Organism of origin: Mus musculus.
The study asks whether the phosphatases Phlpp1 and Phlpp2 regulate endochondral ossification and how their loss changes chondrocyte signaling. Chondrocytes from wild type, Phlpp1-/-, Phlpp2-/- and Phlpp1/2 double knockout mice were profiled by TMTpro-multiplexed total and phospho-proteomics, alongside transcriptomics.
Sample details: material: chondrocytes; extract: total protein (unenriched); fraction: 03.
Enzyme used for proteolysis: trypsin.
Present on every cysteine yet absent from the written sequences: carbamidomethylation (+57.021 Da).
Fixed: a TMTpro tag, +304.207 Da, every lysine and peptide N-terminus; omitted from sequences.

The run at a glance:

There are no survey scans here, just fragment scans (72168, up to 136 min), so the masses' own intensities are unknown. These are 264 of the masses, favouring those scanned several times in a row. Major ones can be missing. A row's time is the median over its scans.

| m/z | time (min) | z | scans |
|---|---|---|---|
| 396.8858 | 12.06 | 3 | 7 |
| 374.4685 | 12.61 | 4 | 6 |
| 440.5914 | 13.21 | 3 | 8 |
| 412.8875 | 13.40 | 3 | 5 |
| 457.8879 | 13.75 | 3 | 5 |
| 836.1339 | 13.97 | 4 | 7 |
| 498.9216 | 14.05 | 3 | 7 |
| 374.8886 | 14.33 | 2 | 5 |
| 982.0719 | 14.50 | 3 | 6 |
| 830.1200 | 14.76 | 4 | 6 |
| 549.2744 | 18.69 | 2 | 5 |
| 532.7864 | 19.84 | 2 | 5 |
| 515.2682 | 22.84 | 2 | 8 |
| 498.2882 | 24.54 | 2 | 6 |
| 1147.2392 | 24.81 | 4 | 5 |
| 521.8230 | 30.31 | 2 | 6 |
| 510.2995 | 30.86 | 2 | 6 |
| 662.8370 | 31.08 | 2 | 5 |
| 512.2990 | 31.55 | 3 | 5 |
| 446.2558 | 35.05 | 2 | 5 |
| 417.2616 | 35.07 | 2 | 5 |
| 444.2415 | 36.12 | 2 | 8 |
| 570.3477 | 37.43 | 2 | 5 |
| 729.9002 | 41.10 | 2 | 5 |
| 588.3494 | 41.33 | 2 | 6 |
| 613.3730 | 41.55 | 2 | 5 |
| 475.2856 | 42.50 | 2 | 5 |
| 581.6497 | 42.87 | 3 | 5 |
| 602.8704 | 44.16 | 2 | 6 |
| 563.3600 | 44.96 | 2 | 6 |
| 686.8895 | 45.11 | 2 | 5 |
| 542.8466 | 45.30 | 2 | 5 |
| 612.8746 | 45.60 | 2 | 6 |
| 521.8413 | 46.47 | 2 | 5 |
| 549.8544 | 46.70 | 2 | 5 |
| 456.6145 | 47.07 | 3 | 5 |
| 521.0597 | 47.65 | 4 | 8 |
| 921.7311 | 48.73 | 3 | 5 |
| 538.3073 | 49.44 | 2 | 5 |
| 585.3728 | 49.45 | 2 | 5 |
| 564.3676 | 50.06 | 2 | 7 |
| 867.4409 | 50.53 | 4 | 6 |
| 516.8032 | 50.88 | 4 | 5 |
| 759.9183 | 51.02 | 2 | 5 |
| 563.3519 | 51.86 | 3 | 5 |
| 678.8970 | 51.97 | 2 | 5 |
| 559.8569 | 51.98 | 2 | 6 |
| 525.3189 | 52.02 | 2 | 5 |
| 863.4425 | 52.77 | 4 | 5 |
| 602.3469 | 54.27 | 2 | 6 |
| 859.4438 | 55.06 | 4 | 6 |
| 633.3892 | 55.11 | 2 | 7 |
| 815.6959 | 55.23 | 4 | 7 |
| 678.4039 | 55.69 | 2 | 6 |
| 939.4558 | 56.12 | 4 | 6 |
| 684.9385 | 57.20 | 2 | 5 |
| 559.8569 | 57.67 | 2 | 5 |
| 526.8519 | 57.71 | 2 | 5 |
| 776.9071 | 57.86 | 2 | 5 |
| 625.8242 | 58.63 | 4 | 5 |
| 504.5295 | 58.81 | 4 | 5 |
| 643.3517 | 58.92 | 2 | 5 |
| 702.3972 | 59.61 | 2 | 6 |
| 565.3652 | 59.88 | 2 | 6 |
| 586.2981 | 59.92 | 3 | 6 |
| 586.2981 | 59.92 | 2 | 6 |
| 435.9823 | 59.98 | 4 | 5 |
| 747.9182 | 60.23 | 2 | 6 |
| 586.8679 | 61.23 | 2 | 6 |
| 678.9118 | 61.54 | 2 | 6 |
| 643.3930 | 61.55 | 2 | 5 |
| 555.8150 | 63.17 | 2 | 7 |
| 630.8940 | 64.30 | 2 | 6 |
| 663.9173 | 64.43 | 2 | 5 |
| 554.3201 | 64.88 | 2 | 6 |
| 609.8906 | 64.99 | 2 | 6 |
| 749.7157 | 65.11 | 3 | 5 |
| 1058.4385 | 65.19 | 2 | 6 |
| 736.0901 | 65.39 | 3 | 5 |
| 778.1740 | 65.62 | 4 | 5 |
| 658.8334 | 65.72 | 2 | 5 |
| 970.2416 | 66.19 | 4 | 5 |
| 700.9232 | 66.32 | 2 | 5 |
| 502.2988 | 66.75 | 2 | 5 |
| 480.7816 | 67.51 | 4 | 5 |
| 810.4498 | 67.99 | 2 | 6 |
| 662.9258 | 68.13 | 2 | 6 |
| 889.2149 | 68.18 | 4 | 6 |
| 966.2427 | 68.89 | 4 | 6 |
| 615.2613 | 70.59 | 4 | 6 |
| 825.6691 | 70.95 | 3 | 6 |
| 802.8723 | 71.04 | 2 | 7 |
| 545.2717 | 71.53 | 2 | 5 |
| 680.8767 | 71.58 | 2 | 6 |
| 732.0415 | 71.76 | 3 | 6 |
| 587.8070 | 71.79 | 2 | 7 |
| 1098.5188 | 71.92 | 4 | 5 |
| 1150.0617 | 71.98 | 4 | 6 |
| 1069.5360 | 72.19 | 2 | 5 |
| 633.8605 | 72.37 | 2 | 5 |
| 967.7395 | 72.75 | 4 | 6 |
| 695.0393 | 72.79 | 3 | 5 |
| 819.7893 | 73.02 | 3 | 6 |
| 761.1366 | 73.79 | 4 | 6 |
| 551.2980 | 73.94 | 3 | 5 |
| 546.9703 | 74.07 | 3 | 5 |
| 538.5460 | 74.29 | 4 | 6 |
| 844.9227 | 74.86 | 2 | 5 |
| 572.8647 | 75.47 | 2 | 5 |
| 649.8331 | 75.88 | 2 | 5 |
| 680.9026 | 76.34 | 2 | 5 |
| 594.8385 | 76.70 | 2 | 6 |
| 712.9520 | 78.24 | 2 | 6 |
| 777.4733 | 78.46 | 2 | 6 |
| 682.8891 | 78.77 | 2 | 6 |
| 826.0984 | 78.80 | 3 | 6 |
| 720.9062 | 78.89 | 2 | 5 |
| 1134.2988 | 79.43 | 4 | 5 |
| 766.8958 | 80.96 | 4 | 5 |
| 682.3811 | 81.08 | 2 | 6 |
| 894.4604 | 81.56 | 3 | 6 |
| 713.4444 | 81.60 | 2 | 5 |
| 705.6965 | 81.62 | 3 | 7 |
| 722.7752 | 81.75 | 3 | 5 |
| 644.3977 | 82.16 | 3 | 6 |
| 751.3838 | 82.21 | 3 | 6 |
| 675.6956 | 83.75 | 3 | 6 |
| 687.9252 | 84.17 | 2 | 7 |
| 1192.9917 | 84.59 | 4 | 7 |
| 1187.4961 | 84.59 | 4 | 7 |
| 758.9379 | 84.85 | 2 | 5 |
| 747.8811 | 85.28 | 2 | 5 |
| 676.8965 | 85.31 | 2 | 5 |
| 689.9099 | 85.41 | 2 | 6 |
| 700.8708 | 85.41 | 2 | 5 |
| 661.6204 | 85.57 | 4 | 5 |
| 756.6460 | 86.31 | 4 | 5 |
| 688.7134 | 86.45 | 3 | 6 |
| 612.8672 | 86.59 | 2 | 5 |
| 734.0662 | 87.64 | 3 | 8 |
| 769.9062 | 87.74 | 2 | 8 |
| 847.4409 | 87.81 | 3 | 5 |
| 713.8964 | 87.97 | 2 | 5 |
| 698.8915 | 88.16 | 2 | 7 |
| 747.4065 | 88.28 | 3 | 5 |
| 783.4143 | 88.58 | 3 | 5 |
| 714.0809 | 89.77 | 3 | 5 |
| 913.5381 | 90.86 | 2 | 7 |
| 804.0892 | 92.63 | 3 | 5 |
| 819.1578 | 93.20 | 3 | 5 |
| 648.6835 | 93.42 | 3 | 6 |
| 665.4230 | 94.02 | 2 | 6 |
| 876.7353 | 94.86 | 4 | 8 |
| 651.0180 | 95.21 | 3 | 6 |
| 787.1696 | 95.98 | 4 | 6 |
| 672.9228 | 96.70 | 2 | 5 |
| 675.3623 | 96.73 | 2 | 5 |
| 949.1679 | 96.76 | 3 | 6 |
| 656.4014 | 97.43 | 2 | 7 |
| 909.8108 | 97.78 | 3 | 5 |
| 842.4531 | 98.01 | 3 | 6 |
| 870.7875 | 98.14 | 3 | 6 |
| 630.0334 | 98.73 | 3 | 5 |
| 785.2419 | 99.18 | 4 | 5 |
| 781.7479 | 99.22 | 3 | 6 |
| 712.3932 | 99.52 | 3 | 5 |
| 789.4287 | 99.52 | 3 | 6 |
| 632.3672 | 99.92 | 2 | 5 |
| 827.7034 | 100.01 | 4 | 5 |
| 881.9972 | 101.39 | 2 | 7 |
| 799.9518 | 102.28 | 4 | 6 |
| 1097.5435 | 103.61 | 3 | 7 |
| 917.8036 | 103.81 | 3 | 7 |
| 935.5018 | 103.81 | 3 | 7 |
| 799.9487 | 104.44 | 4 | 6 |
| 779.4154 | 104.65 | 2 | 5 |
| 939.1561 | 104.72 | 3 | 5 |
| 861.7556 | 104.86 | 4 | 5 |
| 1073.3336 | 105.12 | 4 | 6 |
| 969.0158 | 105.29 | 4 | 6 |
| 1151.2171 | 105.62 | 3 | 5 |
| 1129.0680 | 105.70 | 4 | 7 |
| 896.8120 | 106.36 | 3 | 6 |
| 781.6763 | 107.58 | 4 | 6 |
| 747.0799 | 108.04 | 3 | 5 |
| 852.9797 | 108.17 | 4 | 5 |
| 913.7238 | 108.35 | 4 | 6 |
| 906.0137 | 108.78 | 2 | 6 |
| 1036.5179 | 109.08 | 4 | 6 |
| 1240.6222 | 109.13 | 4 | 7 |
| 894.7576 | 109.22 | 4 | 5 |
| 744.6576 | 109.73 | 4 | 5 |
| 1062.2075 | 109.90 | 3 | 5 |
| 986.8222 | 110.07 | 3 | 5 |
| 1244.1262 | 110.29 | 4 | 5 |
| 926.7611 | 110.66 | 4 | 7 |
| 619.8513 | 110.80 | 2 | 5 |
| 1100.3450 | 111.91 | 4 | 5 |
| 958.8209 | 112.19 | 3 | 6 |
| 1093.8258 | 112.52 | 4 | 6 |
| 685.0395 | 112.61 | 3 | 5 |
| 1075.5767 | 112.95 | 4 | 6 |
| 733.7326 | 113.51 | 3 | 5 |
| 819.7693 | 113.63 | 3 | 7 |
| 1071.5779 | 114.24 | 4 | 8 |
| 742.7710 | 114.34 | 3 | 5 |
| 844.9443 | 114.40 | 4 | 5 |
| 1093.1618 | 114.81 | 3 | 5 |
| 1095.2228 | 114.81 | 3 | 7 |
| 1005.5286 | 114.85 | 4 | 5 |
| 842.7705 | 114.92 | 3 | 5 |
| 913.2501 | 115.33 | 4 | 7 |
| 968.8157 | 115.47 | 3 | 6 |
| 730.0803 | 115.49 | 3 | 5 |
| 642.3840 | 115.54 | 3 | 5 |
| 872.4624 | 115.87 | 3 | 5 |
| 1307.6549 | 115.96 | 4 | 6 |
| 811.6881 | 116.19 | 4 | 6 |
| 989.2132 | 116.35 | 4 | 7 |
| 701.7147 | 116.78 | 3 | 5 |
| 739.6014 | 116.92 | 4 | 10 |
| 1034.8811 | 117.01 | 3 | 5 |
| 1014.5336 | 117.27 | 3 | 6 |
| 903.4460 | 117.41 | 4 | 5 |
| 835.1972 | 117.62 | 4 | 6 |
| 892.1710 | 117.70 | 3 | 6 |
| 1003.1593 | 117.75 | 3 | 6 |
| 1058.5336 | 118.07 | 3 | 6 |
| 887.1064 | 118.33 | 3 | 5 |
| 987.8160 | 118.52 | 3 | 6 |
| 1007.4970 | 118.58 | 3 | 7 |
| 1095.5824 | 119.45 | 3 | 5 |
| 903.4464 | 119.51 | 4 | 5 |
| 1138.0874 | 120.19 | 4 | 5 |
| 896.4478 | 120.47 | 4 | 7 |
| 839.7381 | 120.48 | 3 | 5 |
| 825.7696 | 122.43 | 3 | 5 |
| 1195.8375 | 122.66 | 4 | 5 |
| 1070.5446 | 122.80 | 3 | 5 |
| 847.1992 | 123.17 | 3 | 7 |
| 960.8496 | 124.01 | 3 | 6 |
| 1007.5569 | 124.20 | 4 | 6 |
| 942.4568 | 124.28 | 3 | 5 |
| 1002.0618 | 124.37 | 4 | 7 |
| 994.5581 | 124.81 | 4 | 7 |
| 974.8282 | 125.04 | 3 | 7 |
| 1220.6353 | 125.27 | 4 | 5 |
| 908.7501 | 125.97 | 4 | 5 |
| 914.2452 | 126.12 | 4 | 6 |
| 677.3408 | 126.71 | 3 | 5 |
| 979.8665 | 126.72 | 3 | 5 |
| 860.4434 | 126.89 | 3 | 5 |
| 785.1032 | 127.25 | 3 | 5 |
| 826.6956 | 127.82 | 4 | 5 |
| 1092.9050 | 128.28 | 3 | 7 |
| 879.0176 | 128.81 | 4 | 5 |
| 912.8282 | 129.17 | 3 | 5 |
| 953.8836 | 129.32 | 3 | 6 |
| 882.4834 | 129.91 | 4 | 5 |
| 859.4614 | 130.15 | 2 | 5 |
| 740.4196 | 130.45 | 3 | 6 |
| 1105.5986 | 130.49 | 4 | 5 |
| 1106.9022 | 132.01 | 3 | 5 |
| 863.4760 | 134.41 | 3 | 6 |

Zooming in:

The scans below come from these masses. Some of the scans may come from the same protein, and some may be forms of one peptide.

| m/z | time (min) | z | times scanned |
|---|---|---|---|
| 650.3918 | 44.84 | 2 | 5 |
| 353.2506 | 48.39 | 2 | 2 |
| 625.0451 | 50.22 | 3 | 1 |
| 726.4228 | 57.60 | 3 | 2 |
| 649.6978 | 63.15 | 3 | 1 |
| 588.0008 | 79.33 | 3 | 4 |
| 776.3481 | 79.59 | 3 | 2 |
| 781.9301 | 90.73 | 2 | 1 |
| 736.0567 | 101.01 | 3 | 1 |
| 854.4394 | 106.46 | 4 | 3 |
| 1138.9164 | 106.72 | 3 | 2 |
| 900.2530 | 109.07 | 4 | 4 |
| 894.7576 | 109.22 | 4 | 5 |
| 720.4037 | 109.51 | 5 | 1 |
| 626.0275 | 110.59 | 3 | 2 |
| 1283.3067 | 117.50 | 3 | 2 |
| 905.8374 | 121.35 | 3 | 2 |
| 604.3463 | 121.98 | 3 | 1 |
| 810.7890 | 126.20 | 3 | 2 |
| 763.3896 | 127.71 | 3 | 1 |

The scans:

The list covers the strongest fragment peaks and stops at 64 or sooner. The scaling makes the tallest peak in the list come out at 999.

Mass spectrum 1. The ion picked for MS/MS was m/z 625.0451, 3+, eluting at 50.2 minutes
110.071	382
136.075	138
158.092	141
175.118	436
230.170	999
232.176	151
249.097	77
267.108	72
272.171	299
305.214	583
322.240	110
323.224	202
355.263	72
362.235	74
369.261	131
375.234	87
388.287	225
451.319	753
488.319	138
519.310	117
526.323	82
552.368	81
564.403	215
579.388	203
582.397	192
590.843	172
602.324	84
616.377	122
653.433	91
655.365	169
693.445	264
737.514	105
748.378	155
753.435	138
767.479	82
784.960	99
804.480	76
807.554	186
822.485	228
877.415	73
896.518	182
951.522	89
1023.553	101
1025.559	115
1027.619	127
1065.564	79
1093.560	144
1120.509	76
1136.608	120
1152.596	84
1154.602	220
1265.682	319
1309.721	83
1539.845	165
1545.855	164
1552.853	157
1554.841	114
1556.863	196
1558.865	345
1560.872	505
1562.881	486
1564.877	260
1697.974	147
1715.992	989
Ranking:
1) KANEEELK, probability 99%
From: 26S proteasome non-ATPase regulatory subunit 6 (Psmd6, Q99JI4)
Annotation: 305.214: cleaved tag | 369.261: b1++ | 451.319: y1 | 526.323: b4++ | 564.403: y2 | 590.843: b5++ | 655.365: b6++ | 693.445: y3 | 737.514: b1 | 804.480: y4-H2O | 822.485: y4 | 951.522: y5 | 1065.564: y6 | 1136.608: y7 | 1309.721: b6

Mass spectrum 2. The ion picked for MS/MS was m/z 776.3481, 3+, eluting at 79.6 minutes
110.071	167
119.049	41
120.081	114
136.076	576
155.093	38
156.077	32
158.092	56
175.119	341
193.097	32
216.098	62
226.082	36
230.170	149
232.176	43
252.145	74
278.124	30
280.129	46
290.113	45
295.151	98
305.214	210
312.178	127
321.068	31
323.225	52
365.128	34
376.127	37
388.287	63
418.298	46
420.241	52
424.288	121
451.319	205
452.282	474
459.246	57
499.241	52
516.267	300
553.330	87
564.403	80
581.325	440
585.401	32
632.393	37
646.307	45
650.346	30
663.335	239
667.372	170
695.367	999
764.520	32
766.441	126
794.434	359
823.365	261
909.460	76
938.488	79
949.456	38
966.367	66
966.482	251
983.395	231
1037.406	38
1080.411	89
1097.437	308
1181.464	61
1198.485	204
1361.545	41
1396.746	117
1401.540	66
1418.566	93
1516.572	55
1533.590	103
Ranking:
1) FENVN[Deamidated]GYTNCCFGFHR, probability 99%
From: Asparagine synthetase [glutamine-hydrolyzing] (Asns, Q61024)
Annotation: 110.071: immonium H | 120.081: immonium F | 136.076: immonium Y | 158.092: y1-NH3 | 175.119: y1 | 216.098: TN internal | 295.151: y2-NH3 | 305.214: cleaved tag | 312.178: y2 | 321.068: CC internal | 365.128: CFG internal | 376.127: TNC internal | 424.288: a1 | 452.282: b1 | 459.246: y3 | 499.241: y4-NH3 | 516.267: y4 | 553.330: a2 | 581.325: b2 | 646.307: y5-NH3 | 663.335: y5 | 667.372: a3 | 695.367: b3 | 766.441: a4 | 794.434: b4 | 823.365: y6 | 909.460: b5 | 938.488: a6 | 949.456: b6-NH3 | 966.367: y7-NH3 | 966.482: b6 | 983.395: y7 | 1080.411: y8-NH3 | 1097.437: y8 | 1181.464: y9-NH3 | 1198.485: y9 | 1361.545: y10 | 1401.540: y11-NH3 | 1418.566: y11 | 1516.572: y12-NH3 | 1533.590: y12

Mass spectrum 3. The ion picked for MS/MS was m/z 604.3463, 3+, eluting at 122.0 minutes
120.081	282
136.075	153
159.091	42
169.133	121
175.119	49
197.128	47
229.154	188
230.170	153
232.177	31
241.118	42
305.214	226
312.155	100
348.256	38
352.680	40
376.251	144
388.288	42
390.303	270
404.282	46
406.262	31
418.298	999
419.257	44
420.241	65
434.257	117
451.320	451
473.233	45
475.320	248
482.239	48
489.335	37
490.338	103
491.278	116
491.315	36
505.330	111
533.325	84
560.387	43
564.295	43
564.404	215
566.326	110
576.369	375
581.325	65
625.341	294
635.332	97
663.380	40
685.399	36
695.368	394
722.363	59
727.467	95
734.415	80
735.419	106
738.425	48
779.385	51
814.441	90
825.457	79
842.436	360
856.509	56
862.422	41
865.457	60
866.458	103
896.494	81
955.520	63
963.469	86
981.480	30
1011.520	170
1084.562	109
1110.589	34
Ranking:
1) EFNFLEYLK, probability 99%
From: Protein timeless homolog (Timeless, Q9R1X4)
Annotation: 120.081: immonium F | 136.075: immonium Y | 305.214: cleaved tag | 406.262: a1 | 420.241: y4-NH3++ | 434.257: b1 | 451.320: y1 | 564.404: y2 | 581.325: b2 | 695.368: b3 | 727.467: y3 | 814.441: a4 | 842.436: b4 | 856.509: y4 | 955.520: b5 | 1084.562: b6

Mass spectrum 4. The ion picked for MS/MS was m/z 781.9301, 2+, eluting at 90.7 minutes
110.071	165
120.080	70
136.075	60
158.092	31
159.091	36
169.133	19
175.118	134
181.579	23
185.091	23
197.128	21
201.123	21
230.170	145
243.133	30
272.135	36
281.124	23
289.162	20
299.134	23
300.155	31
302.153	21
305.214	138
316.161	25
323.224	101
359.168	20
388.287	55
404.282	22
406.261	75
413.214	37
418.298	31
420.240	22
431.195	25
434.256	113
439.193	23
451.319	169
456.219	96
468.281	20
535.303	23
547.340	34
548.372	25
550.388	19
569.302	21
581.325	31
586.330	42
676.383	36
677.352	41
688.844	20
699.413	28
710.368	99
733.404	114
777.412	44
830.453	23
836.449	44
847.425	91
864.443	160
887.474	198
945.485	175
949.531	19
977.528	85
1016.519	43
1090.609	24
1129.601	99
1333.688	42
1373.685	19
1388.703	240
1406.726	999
Ranking:
1) ELEGMLLPSNR, probability 99%
From: Protein OS-9 (Os9, Q8K2C7)
Annotation: 158.092: y1-NH3 | 175.118: y1 | 272.135: y2-NH3 | 281.124: PSN-H2O internal | 289.162: y2 | 299.134: PSN internal | 300.155: LEG internal | 302.153: GML internal | 305.214: cleaved tag | 359.168: y3-NH3 | 406.261: a1 | 431.195: LEGM internal | 434.256: b1 | 456.219: y4-NH3 | 547.340: b2 | 569.302: y5-NH3 | 586.330: y5 | 676.383: b3 | 699.413: y6 | 733.404: b4 | 830.453: y7 | 836.449: a5 | 864.443: b5 | 887.474: y8 | 949.531: a6 | 977.528: b6 | 1016.519: y9 | 1090.609: b7 | 1129.601: y10

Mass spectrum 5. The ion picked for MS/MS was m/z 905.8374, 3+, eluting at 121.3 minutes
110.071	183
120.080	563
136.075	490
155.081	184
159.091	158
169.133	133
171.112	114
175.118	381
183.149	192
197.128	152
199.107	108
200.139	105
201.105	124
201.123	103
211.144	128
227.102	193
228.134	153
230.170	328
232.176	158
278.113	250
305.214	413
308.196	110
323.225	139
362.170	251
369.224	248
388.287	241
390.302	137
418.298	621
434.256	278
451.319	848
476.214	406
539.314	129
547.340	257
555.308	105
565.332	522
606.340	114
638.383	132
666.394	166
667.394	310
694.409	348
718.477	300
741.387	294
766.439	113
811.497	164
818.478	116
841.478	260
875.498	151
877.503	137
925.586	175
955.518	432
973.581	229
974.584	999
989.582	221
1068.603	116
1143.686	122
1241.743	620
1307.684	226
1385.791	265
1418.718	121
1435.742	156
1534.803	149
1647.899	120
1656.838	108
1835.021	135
Ranking:
1) EIFFNILVQGAEEANKER, probability 99%
From: Protein OS-9 (Os9, Q8K2C7)
Annotation: 120.080: immonium F | 175.118: y1 | 305.214: cleaved tag | 434.256: b1 | 547.340: b2 | 694.409: b3 | 841.478: b4 | 955.518: b5 | 1068.603: b6 | 1307.684: y9 | 1418.718: y10-NH3 | 1435.742: y10 | 1534.803: y11 | 1647.899: y12

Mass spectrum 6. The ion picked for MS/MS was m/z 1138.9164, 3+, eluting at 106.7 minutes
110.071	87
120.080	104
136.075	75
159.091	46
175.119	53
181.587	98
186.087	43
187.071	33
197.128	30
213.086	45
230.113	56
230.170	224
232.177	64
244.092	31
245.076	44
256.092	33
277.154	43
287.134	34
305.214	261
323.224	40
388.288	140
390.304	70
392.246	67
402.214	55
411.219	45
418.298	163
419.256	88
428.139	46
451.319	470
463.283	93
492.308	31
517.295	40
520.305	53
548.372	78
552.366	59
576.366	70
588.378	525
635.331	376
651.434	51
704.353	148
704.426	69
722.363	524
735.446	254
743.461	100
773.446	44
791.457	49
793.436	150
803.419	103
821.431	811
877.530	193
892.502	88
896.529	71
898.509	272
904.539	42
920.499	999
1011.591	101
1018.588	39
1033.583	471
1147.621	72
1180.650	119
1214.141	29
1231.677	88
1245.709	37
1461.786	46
Ranking:
1) NTDSVVIFSGEGSDELTQGYIYFHK, probability 99%
From: Asparagine synthetase [glutamine-hydrolyzing] (Asns, Q61024)
Annotation: 110.071: immonium H | 120.080: immonium F | 136.075: immonium Y | 186.087: QG internal | 187.071: GE internal | 230.113: TQ internal | 244.092: GEG internal | 245.076: DE internal | 277.154: YI internal | 287.134: TQG internal | 305.214: cleaved tag | 419.256: b1 | 451.319: y1 | 492.308: a2 | 520.305: b2 | 588.378: y2 | 635.331: b3 | 704.353: b4-H2O | 722.363: b4 | 735.446: y3 | 793.436: a5 | 803.419: b5-H2O | 821.431: b5 | 892.502: a6 | 898.509: y4 | 920.499: b6 | 1011.591: y5 | 1033.583: b7 | 1180.650: b8 | 1231.677: y7

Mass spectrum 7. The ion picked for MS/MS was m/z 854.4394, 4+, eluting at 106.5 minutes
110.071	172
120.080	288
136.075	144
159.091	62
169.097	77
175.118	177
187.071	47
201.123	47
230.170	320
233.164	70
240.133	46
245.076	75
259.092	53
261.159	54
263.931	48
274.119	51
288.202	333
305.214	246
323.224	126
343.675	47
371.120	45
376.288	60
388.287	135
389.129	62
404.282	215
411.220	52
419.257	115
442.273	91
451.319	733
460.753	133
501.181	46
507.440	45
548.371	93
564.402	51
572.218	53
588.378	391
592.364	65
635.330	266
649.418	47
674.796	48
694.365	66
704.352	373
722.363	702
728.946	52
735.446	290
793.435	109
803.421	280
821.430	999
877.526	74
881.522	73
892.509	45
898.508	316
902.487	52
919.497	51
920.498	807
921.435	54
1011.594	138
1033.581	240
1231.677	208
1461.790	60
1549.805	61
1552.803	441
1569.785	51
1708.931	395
The same neutral mass as scan 6, in a different charge state and at about the same time. The peaks in common include that scan's b6, b7, y1, y2, y3, y4, y5 and y7.
Ranking:
1) NTDSVVIFSGEGSDELTQGYIYFHK, probability 99%
From: Asparagine synthetase [glutamine-hydrolyzing] (Asns, Q61024)
Annotation: 110.071: immonium H | 120.080: immonium F | 136.075: immonium Y | 187.071: GE internal | 233.164: IF-CO internal | 245.076: DE internal | 261.159: IF internal | 305.214: cleaved tag | 389.129: EGSD internal | 419.257: b1 | 451.319: y1 | 588.378: y2 | 635.330: b3 | 694.365: a4 | 704.352: b4-H2O | 722.363: b4 | 735.446: y3 | 793.435: a5 | 803.421: b5-H2O | 821.430: b5 | 892.509: a6 | 898.508: y4 | 902.487: b6-H2O | 920.498: b6 | 1011.594: y5 | 1033.581: b7 | 1231.677: y7

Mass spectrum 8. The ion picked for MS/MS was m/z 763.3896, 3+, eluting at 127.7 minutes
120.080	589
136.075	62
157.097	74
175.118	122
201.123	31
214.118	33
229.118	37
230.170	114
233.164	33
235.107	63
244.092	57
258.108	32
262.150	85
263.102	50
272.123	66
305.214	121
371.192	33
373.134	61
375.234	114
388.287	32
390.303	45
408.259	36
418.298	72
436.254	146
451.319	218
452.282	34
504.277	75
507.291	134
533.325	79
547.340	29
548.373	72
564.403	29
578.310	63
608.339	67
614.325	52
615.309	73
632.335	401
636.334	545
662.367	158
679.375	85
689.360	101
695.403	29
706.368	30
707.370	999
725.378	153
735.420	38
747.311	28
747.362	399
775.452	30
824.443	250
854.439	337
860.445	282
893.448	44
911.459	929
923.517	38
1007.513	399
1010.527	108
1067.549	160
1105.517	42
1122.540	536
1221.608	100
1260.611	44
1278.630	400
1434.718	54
Ranking:
1) MAEAFGVGVDFIDQELSR, probability 99%
From: 26S proteasome non-ATPase regulatory subunit 6 (Psmd6, Q99JI4)
Annotation: 120.080: immonium F | 157.097: GV internal | 175.118: y1 | 201.123: LS internal | 214.118: GVG internal | 229.118: ID internal | 235.107: DF-CO internal | 244.092: DQ internal | 258.108: QE internal | 262.150: y2 | 263.102: DF internal | 272.123: AEA internal | 305.214: cleaved tag | 371.192: QEL internal | 373.134: DQE internal | 375.234: y3 | 408.259: a1 | 436.254: b1 | 504.277: y4 | 507.291: b2 | 608.339: a3 | 614.325: y5-H2O | 615.309: y5-NH3 | 632.335: y5 | 636.334: b3 | 679.375: a4 | 707.370: b4 | 747.362: y6 | 854.439: b5 | 860.445: y7 | 893.448: b6-H2O | 911.459: b6 | 1007.513: y8 | 1010.527: b7 | 1067.549: b8 | 1105.517: y9-NH3 | 1122.540: y9 | 1221.608: y10 | 1260.611: y11-H2O | 1278.630: y11 | 1434.718: y13

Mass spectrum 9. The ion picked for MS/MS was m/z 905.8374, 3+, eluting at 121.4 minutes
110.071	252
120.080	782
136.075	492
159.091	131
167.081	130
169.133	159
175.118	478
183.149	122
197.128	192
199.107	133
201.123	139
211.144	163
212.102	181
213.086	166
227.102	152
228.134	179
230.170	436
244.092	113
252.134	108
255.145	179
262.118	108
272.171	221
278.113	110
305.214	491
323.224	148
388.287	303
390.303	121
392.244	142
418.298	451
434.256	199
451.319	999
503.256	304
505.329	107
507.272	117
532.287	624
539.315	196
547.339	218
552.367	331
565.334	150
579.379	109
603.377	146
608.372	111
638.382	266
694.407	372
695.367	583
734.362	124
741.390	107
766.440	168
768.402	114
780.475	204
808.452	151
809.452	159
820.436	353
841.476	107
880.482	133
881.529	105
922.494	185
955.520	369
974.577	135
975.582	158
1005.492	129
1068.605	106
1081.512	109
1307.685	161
Same precursor as scan 5 and at about the same time. The peaks in common include that scan's b1, b2, b3, b4, b5, b6, y1 and y9.
Ranking:
1) EIFFNILVQGAEEANKER, probability 90%
From: Protein OS-9 (Os9, Q8K2C7)
Annotation: 120.080: immonium F | 175.118: y1 | 305.214: cleaved tag | 434.256: b1 | 547.339: b2 | 694.407: b3 | 841.476: b4 | 955.520: b5 | 1068.605: b6 | 1307.685: y9

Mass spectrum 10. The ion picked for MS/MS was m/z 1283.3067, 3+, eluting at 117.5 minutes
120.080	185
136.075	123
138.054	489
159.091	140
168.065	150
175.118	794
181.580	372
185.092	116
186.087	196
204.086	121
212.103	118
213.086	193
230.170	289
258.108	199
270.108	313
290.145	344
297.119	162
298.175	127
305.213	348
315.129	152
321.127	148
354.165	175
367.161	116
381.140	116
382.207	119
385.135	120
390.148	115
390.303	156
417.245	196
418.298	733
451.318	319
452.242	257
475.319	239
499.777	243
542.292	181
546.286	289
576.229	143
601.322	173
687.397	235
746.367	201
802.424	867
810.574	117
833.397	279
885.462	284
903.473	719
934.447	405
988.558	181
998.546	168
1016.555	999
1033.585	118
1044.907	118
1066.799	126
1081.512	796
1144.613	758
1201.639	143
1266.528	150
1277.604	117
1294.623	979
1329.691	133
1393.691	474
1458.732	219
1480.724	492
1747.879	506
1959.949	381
Ranking:
1) LGPDDTLQGQELSTEPDGPLSVNVFTSAEELER, probability 99%
From: Protein eva-1 homolog B (Eva1b, Q8K2Y3)
Annotation: 120.080: immonium F | 175.118: y1 | 185.092: PD-CO internal | 186.087: QG internal | 213.086: PD internal | 258.108: QE internal | 270.108: GPD internal | 297.119: GQE-H2O internal | 298.175: PLS internal | 305.213: cleaved tag | 315.129: GQE internal | 367.161: PDGP internal | 385.135: GPDD internal | 390.303: a1 | 417.245: y3 | 418.298: b1 | 475.319: b2 | 546.286: y4 | 687.397: b4 | 746.367: y6 | 802.424: b5 | 833.397: y7 | 885.462: b6-H2O | 903.473: b6 | 934.447: y8 | 988.558: a7 | 998.546: b7-H2O | 1016.555: b7 | 1081.512: y9 | 1144.613: b8 | 1201.639: b9 | 1277.604: y11-NH3 | 1294.623: y11 | 1329.691: b10 | 1393.691: y12 | 1458.732: b11 | 1480.724: y13 | 1747.879: y16 | 1959.949: y18

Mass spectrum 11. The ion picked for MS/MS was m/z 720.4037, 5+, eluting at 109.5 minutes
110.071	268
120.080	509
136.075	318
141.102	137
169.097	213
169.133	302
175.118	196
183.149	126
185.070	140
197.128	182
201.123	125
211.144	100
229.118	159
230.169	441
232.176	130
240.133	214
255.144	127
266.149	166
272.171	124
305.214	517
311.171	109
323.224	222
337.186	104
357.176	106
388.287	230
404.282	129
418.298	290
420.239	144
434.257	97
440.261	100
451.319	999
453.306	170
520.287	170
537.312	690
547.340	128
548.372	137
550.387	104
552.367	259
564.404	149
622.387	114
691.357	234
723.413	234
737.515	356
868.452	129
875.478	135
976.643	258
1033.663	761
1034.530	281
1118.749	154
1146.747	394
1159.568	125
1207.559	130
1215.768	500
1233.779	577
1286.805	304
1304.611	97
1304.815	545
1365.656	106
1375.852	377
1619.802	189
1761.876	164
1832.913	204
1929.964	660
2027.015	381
Ranking:
1) KPAAGLSAAPVPPAAAPLLDFSSDSVPPAPR + a sodium ion in place of a proton (+21.982 Da) (site open), probability 90%
From: Reticulon-4 (Rtn4, Q99P72)
Annotation: 120.080: immonium F | 141.102: PA-CO internal | 169.097: PA internal | 169.133: PV-CO internal | 175.118: y1 | 183.149: PL-CO internal | 197.128: PV internal | 201.123: LS internal | 211.144: PL internal | 240.133: PAA internal | 255.144: y2-NH3 | 266.149: PPA internal | 272.171: y2 | 305.214: cleaved tag | 311.171: PAAA internal | 337.186: PPAA internal | 440.261: y4 | 453.306: b3++ | 520.287: y5-NH3 | 537.312: y5 | 723.413: y7 | 737.515: b1 | 976.643: b4 | 1033.663: b5 | 1118.749: a6 | 1146.747: b6 | 1159.568: y11 | 1215.768: b7-H2O | 1233.779: b7 | 1286.805: b8-H2O | 1304.815: b8 | 1375.852: b9 | 1619.802: y15 | 1761.876: y17 | 1832.913: y18 | 1929.964: y19 | 2027.015: y20

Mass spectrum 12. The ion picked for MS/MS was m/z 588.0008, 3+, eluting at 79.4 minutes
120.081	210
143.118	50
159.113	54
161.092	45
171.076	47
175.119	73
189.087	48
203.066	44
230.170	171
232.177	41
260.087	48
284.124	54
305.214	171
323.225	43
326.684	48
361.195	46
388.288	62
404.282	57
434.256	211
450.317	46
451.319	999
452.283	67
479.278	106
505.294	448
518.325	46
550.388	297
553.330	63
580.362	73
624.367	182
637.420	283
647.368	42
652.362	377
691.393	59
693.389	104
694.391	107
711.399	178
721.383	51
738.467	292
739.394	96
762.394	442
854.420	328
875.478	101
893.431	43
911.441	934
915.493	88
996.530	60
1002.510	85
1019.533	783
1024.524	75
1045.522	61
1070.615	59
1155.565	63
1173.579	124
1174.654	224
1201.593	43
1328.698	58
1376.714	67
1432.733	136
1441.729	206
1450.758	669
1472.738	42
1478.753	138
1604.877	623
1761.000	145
Ranking:
1) EAFSDGITSVK, probability 99%
From: Asparagine synthetase [glutamine-hydrolyzing] (Asns, Q61024)
Annotation: 120.081: immonium F | 161.092: TS-CO internal | 171.076: TS-H2O internal | 189.087: TS internal | 203.066: SD internal | 260.087: SDG internal | 305.214: cleaved tag | 434.256: b1 | 451.319: y1 | 505.294: b2 | 550.388: y2 | 624.367: a3 | 637.420: y3 | 652.362: b3 | 711.399: a4 | 721.383: b4-H2O | 738.467: y4 | 739.394: b4 | 854.420: b5 | 893.431: b6-H2O | 911.441: b6 | 996.530: a7 | 1024.524: b7

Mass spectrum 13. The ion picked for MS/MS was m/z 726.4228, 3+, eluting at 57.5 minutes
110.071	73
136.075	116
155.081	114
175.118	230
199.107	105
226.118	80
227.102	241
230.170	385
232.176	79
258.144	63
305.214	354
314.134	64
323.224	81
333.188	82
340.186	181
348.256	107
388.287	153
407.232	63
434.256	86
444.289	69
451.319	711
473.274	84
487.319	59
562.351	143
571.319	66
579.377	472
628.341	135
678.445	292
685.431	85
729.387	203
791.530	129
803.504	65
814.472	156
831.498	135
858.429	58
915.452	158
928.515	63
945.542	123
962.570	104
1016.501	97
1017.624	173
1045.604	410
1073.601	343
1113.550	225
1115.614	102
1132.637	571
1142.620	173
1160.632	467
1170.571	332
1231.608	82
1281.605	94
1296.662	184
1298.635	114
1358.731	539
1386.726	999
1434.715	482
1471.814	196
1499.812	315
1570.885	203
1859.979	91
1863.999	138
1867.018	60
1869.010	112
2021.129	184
Ranking:
1) RLQENQSPELVQK, probability 99%
From: Protein OS-9 (Os9, Q8K2C7)
Annotation: 199.107: PE-CO internal | 227.102: PE internal | 305.214: cleaved tag | 314.134: SPE internal | 340.186: PEL internal | 451.319: y1 | 473.274: b5++ | 562.351: y2-NH3 | 579.377: y2 | 678.445: y3 | 685.431: b3-NH3 | 791.530: y4 | 803.504: a4 | 814.472: b4-NH3 | 831.498: b4 | 928.515: b5-NH3 | 945.542: b5 | 1017.624: y6 | 1045.604: a6 | 1073.601: b6 | 1132.637: a7 | 1142.620: b7-H2O | 1160.632: b7 | 1358.731: a9 | 1386.726: b9 | 1471.814: a10 | 1499.812: b10

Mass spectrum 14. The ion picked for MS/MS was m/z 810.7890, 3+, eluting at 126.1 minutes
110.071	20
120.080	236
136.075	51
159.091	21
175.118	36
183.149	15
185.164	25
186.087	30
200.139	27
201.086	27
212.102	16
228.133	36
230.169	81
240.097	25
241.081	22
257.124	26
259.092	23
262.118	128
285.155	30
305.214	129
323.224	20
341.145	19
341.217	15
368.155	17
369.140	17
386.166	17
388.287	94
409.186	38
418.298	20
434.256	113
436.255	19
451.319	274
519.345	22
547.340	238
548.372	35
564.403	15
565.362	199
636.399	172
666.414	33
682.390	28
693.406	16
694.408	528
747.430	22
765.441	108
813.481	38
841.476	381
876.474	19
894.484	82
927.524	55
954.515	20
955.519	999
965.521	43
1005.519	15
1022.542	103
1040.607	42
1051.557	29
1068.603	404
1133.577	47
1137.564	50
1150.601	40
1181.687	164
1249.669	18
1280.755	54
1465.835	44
Compared with scan 5, the neutral mass is about 285.15 Da lighter. Shared peaks include scan 5's b1, b2, b3, b4, b5 and b6. Moved by the same mass: scan 5's y9 to 1022.542 (y7 here), y10 to 1150.601 (y8 here), y11 to 1249.669 (y9 here).
Ranking:
1) EIFFNILVQGAEEANK, probability 99%
From: Protein OS-9 (Os9, Q8K2C7)
Annotation: 120.080: immonium F | 186.087: QG internal | 200.139: NI-CO internal | 201.086: AE internal | 228.133: NI internal | 241.081: EE-H2O internal | 257.124: QGA internal | 259.092: EE internal | 262.118: FN internal | 285.155: VQG internal | 305.214: cleaved tag | 341.217: NIL internal | 386.166: QGAE internal | 409.186: FFN internal | 434.256: b1 | 451.319: y1 | 519.345: a2 | 547.340: b2 | 565.362: y2 | 636.399: y3 | 666.414: a3 | 694.408: b3 | 747.430: y4-H2O | 765.441: y4 | 813.481: a4 | 841.476: b4 | 876.474: y5-H2O | 894.484: y5 | 927.524: a5 | 955.519: b5 | 965.521: y6 | 1005.519: y7-NH3 | 1022.542: y7 | 1040.607: a6 | 1068.603: b6 | 1133.577: y8-NH3 | 1150.601: y8 | 1181.687: b7 | 1249.669: y9 | 1280.755: b8 | 1465.835: b10

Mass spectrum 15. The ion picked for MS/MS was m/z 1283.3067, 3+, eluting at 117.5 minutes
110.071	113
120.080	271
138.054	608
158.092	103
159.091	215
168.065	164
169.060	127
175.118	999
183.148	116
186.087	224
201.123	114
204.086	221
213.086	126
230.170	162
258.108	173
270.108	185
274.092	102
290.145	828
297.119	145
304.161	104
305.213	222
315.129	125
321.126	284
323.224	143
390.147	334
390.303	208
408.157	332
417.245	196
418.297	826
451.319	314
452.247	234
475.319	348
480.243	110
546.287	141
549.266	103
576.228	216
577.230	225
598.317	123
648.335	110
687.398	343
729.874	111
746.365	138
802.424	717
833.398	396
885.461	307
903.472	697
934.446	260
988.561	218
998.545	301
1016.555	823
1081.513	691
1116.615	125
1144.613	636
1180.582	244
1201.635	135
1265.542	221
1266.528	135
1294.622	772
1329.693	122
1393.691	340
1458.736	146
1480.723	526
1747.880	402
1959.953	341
The same precursor as scan 10 and at about the same time. Shared peaks include scan 10's y7, y8, y9, y11, y12, y13, y16 and y18.
Ranking:
1) LGPDDTLQGQELSTEPDGPLSVNVFTSAEELER, probability 99%
From: Protein eva-1 homolog B (Eva1b, Q8K2Y3)
Annotation: 120.080: immonium F | 158.092: y1-NH3 | 175.118: y1 | 186.087: QG internal | 201.123: LS internal | 213.086: PD internal | 258.108: QE internal | 270.108: GPD internal | 297.119: GQE-H2O internal | 304.161: y2 | 305.213: cleaved tag | 315.129: GQE internal | 390.303: a1 | 417.245: y3 | 418.297: b1 | 475.319: b2 | 480.243: PDGPL internal | 546.287: y4 | 687.398: b4 | 746.365: y6 | 802.424: b5 | 833.398: y7 | 885.461: b6-H2O | 903.472: b6 | 934.446: y8 | 988.561: a7 | 998.545: b7-H2O | 1016.555: b7 | 1081.513: y9 | 1116.615: a8 | 1144.613: b8 | 1180.582: y10 | 1201.635: b9 | 1294.622: y11 | 1329.693: b10 | 1393.691: y12 | 1458.736: b11 | 1480.723: y13 | 1747.880: y16 | 1959.953: y18

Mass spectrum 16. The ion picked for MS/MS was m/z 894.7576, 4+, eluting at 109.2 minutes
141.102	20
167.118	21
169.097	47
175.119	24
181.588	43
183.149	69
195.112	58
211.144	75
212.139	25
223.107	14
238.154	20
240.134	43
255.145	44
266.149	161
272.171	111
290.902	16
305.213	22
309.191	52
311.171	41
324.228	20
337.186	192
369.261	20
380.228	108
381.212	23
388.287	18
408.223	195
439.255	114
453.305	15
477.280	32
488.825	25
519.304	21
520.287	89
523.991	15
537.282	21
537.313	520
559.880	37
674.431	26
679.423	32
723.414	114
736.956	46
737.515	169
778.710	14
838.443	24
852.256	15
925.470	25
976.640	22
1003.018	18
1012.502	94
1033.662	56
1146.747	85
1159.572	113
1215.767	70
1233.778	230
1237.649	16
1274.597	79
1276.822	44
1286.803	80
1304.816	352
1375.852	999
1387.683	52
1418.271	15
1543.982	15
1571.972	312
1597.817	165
Relative to scan 11, the neutral mass is about 21.98 Da lighter. The peaks in common include that scan's b7, b8, b9, y1, y2, y5, y7 and y11. Shifted by that mass: that scan's y15 to 1597.817.
Ranking:
1) KPAAGLSAAPVPPAAAPLLDFSSDSVPPAPR, probability 99%
From: Reticulon-4 (Rtn4, Q99P72)
Annotation: 141.102: PA-CO internal | 167.118: PP-CO internal | 169.097: PA internal | 175.119: y1 | 183.149: PL-CO internal | 195.112: PP internal | 211.144: PL internal | 240.134: PAA internal | 255.145: y2-NH3 | 266.149: PPA internal | 272.171: y2 | 305.213: cleaved tag | 311.171: PAAA internal | 324.228: PLL internal | 337.186: PPAA internal | 369.261: b1++ | 381.212: SVPP internal | 408.223: PPAAA internal | 439.255: PLLD internal | 453.305: b3++ | 488.825: b4++ | 520.287: y5-NH3 | 537.313: y5 | 679.423: b9-H2O++ | 723.414: y7 | 736.956: b10++ | 737.515: b1 | 838.443: y8 | 925.470: y9 | 976.640: b4 | 1003.018: y20++ | 1012.502: y10 | 1033.662: b5 | 1146.747: b6 | 1159.572: y11 | 1215.767: b7-H2O | 1233.778: b7 | 1274.597: y12 | 1276.822: a8 | 1286.803: b8-H2O | 1304.816: b8 | 1375.852: b9 | 1387.683: y13 | 1543.982: a11 | 1571.972: b11 | 1597.817: y15

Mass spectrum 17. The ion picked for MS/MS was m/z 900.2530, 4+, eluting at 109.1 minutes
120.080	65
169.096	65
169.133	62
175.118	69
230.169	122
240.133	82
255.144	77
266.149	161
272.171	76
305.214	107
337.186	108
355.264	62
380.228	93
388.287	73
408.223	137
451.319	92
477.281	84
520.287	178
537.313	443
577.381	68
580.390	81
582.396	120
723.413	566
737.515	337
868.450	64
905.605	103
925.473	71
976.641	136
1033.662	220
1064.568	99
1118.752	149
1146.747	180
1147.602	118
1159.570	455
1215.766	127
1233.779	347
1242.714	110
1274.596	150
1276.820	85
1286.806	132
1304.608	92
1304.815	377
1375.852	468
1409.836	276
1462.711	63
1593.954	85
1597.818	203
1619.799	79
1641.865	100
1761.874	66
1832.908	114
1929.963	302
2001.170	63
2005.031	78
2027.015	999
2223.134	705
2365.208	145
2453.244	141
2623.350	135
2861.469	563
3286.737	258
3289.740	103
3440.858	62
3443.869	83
Same neutral mass and time as scan 11, whose y5, y7, y11, y15, y17, y18, y19 and y20 recur. So it is probably the same peptide, although on its own this scan gives no match.
Ranking: unidentified

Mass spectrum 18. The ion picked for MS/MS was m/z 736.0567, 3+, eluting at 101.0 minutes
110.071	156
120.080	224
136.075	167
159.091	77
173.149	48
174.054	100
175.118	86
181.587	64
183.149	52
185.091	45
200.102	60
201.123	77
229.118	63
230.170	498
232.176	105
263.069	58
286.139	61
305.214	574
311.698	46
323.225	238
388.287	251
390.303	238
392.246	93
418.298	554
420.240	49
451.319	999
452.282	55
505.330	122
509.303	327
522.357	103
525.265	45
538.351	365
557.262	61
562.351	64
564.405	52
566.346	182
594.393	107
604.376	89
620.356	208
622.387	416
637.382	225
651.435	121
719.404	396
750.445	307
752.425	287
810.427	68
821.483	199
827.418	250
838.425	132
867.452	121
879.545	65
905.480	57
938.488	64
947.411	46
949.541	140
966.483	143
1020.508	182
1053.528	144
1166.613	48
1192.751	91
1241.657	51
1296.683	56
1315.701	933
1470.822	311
Ranking:
1) SLDW[Dioxidation]QM[Oxidation]DVDLLSK, probability 90%
From: 26S proteasome non-ATPase regulatory subunit 6 (Psmd6, Q99JI4)
Annotation: 159.091: immonium W | 305.214: cleaved tag | 392.246: b1 | 451.319: y1 | 505.330: b2 | 538.351: y2 | 620.356: b3 | 651.435: y3 | 810.427: a4 | 838.425: b4 | 879.545: y5 | 938.488: a5 | 966.483: b5

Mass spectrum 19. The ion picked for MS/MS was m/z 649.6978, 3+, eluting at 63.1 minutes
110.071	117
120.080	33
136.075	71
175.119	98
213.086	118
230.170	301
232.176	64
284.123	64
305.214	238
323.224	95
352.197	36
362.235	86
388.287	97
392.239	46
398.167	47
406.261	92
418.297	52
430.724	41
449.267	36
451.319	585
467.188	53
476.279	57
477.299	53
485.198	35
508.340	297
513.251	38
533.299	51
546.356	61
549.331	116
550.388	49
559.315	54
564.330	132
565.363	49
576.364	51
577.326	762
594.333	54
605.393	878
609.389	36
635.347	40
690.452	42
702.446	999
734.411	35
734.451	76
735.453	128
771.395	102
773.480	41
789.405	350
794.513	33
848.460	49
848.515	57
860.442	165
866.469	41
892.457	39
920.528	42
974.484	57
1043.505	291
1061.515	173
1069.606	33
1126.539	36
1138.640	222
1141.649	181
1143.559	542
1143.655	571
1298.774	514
Ranking:
1) GGGTPDANSLAPPGK, probability 99%
From: Pygopus 2 (Pygo2, Q80V76)
Annotation: 213.086: PD internal | 284.123: PDA internal | 305.214: cleaved tag | 362.235: b1 | 398.167: PDAN internal | 451.319: y1 | 476.279: b3 | 485.198: PDANS internal | 508.340: y2 | 549.331: a4 | 559.315: b4-H2O | 577.326: b4 | 605.393: y3 | 702.446: y4 | 771.395: b6-H2O | 773.480: y5 | 789.405: b6 | 860.442: b7 | 974.484: b8 | 1043.505: b9-H2O | 1061.515: b9 | 1141.649: y9-NH3

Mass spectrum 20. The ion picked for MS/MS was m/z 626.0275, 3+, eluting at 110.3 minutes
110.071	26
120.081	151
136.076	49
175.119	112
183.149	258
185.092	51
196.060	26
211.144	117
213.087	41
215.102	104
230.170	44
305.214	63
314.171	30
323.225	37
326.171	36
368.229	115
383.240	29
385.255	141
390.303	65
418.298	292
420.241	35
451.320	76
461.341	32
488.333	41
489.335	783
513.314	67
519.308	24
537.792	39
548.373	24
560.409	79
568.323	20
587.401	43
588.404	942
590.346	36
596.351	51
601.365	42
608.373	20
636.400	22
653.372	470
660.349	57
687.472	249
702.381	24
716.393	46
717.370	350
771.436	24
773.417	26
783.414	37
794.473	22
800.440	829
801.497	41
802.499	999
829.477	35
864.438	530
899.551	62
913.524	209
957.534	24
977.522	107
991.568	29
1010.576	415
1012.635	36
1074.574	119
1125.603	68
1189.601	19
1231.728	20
Ranking:
1) LAVVDPLFGM[Oxidation]QPIR, probability 99%
From: Asparagine synthetase [glutamine-hydrolyzing] (Asns, Q61024)
Annotation: 120.081: immonium F | 175.119: y1 | 183.149: PL-CO internal | 185.092: DP-CO internal | 211.144: PL internal | 213.087: DP internal | 215.102: VD internal | 305.214: cleaved tag | 314.171: VVD internal | 326.171: DPL internal | 368.229: y3-NH3 | 385.255: y3 | 390.303: a1 | 418.298: b1 | 461.341: a2 | 489.335: b2 | 513.314: y4 | 537.792: y9++ | 560.409: a3 | 588.404: b3 | 596.351: y5-CH4SO | 653.372: y6-CH4SO | 660.349: y5 | 687.472: b4 | 717.370: y6 | 800.440: y7-CH4SO | 802.499: b5 | 864.438: y7 | 899.551: b6 | 913.524: y8-CH4SO | 977.522: y8 | 1010.576: y9-CH4SO | 1012.635: b7 | 1074.574: y9 | 1125.603: y10-CH4SO | 1189.601: y10

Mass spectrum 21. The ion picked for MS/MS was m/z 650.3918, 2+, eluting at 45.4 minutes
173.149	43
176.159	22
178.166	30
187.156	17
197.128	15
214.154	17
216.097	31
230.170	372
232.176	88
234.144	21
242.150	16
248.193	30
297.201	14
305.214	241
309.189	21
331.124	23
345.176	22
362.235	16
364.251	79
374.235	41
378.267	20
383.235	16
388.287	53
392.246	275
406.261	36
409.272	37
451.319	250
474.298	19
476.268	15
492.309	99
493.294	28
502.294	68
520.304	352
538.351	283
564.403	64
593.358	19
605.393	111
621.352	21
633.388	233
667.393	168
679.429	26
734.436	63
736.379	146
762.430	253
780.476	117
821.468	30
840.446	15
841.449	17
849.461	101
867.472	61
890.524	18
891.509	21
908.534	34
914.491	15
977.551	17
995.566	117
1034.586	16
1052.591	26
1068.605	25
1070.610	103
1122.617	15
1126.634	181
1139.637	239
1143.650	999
Ranking:
1) STGADLK, probability 95%
From: Probable small intestine urate exporter (Slc17a4, Q5NCM1)
Annotation: 305.214: cleaved tag | 364.251: a1 | 392.246: b1 | 451.319: y1 | 493.294: b2 | 564.403: y2 | 593.358: a4 | 621.352: b4 | 679.429: y3 | 736.379: b5 | 821.468: a6 | 849.461: b6 | 890.524: y6-H2O | 891.509: y6-NH3 | 908.534: y6

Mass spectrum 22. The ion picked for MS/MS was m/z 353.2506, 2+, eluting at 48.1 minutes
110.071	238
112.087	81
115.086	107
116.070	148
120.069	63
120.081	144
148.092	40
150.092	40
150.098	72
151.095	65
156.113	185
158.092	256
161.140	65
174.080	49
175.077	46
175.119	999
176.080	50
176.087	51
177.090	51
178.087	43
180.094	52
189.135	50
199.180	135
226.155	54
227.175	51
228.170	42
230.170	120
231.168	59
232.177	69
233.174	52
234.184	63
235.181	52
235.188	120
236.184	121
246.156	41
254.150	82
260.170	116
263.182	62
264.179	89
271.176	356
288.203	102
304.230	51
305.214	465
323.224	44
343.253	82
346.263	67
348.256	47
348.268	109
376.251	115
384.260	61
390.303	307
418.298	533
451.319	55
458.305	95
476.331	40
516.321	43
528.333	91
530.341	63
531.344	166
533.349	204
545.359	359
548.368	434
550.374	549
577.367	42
Ranking: no peptide assigned

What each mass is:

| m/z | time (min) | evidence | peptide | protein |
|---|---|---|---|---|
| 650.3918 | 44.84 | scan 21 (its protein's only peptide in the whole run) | STGADLK | Slc17a4 (rests on one peptide) |
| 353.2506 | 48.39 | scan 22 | no label | - |
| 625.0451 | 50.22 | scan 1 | KANEEELK | Psmd6 |
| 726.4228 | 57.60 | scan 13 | RLQENQSPELVQK | Os9 |
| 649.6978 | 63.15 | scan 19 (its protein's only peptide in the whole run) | GGGTPDANSLAPPGK | Pygo2 (rests on one peptide) |
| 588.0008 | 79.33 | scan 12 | EAFSDGITSVK | Asns |
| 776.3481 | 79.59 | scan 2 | FENVN[Deamidated]GYTNCCFGFHR | Asns |
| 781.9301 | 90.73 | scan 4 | ELEGMLLPSNR | Os9 |
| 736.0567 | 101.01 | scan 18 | SLDW[Dioxidation]QM[Oxidation]DVDLLSK | Psmd6 |
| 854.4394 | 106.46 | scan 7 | NTDSVVIFSGEGSDELTQGYIYFHK | Asns |
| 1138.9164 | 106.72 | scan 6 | NTDSVVIFSGEGSDELTQGYIYFHK | Asns |
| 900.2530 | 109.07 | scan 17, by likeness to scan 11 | KPAAGLSAAPVPPAAAPLLDFSSDSVPPAPR with a sodium ion in place of a proton (+21.982 Da) (unlocalised) | Rtn4 |
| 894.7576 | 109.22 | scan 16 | KPAAGLSAAPVPPAAAPLLDFSSDSVPPAPR | Rtn4 |
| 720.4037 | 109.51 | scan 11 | KPAAGLSAAPVPPAAAPLLDFSSDSVPPAPR and a sodium ion in place of a proton (+21.982 Da), position not fixed by the fragments | Rtn4 |
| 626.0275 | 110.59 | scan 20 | LAVVDPLFGM[Oxidation]QPIR | Asns |
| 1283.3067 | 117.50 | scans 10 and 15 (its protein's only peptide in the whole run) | LGPDDTLQGQELSTEPDGPLSVNVFTSAEELER | Eva1b (rests on one peptide) |
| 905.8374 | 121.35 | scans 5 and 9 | EIFFNILVQGAEEANKER | Os9 |
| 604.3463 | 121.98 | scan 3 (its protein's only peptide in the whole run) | EFNFLEYLK | Timeless (rests on one peptide) |
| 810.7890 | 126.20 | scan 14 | EIFFNILVQGAEEANK | Os9 |
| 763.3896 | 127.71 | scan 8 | MAEAFGVGVDFIDQELSR | Psmd6 |

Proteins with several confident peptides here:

- Scans 1, 8 and 18: 3 peptides of 26S proteasome non-ATPase regulatory subunit 6 (Psmd6, Q99JI4). These scans cover residues 60-72, 75-82 and 319-336 of its 389 residues.
- Scans 2, 6, 7, 12 and 20: 4 peptides of Asparagine synthetase [glutamine-hydrolyzing] (Asns, Q61024). These scans cover residues 34-63, 355-379 and 468-478 of its 561 residues.
- Scans 4, 5, 9, 13 and 14: 4 peptides of Protein OS-9 (Os9, Q8K2C7). These scans cover residues 444-454, 508-520 and 625-642 of its 672 residues.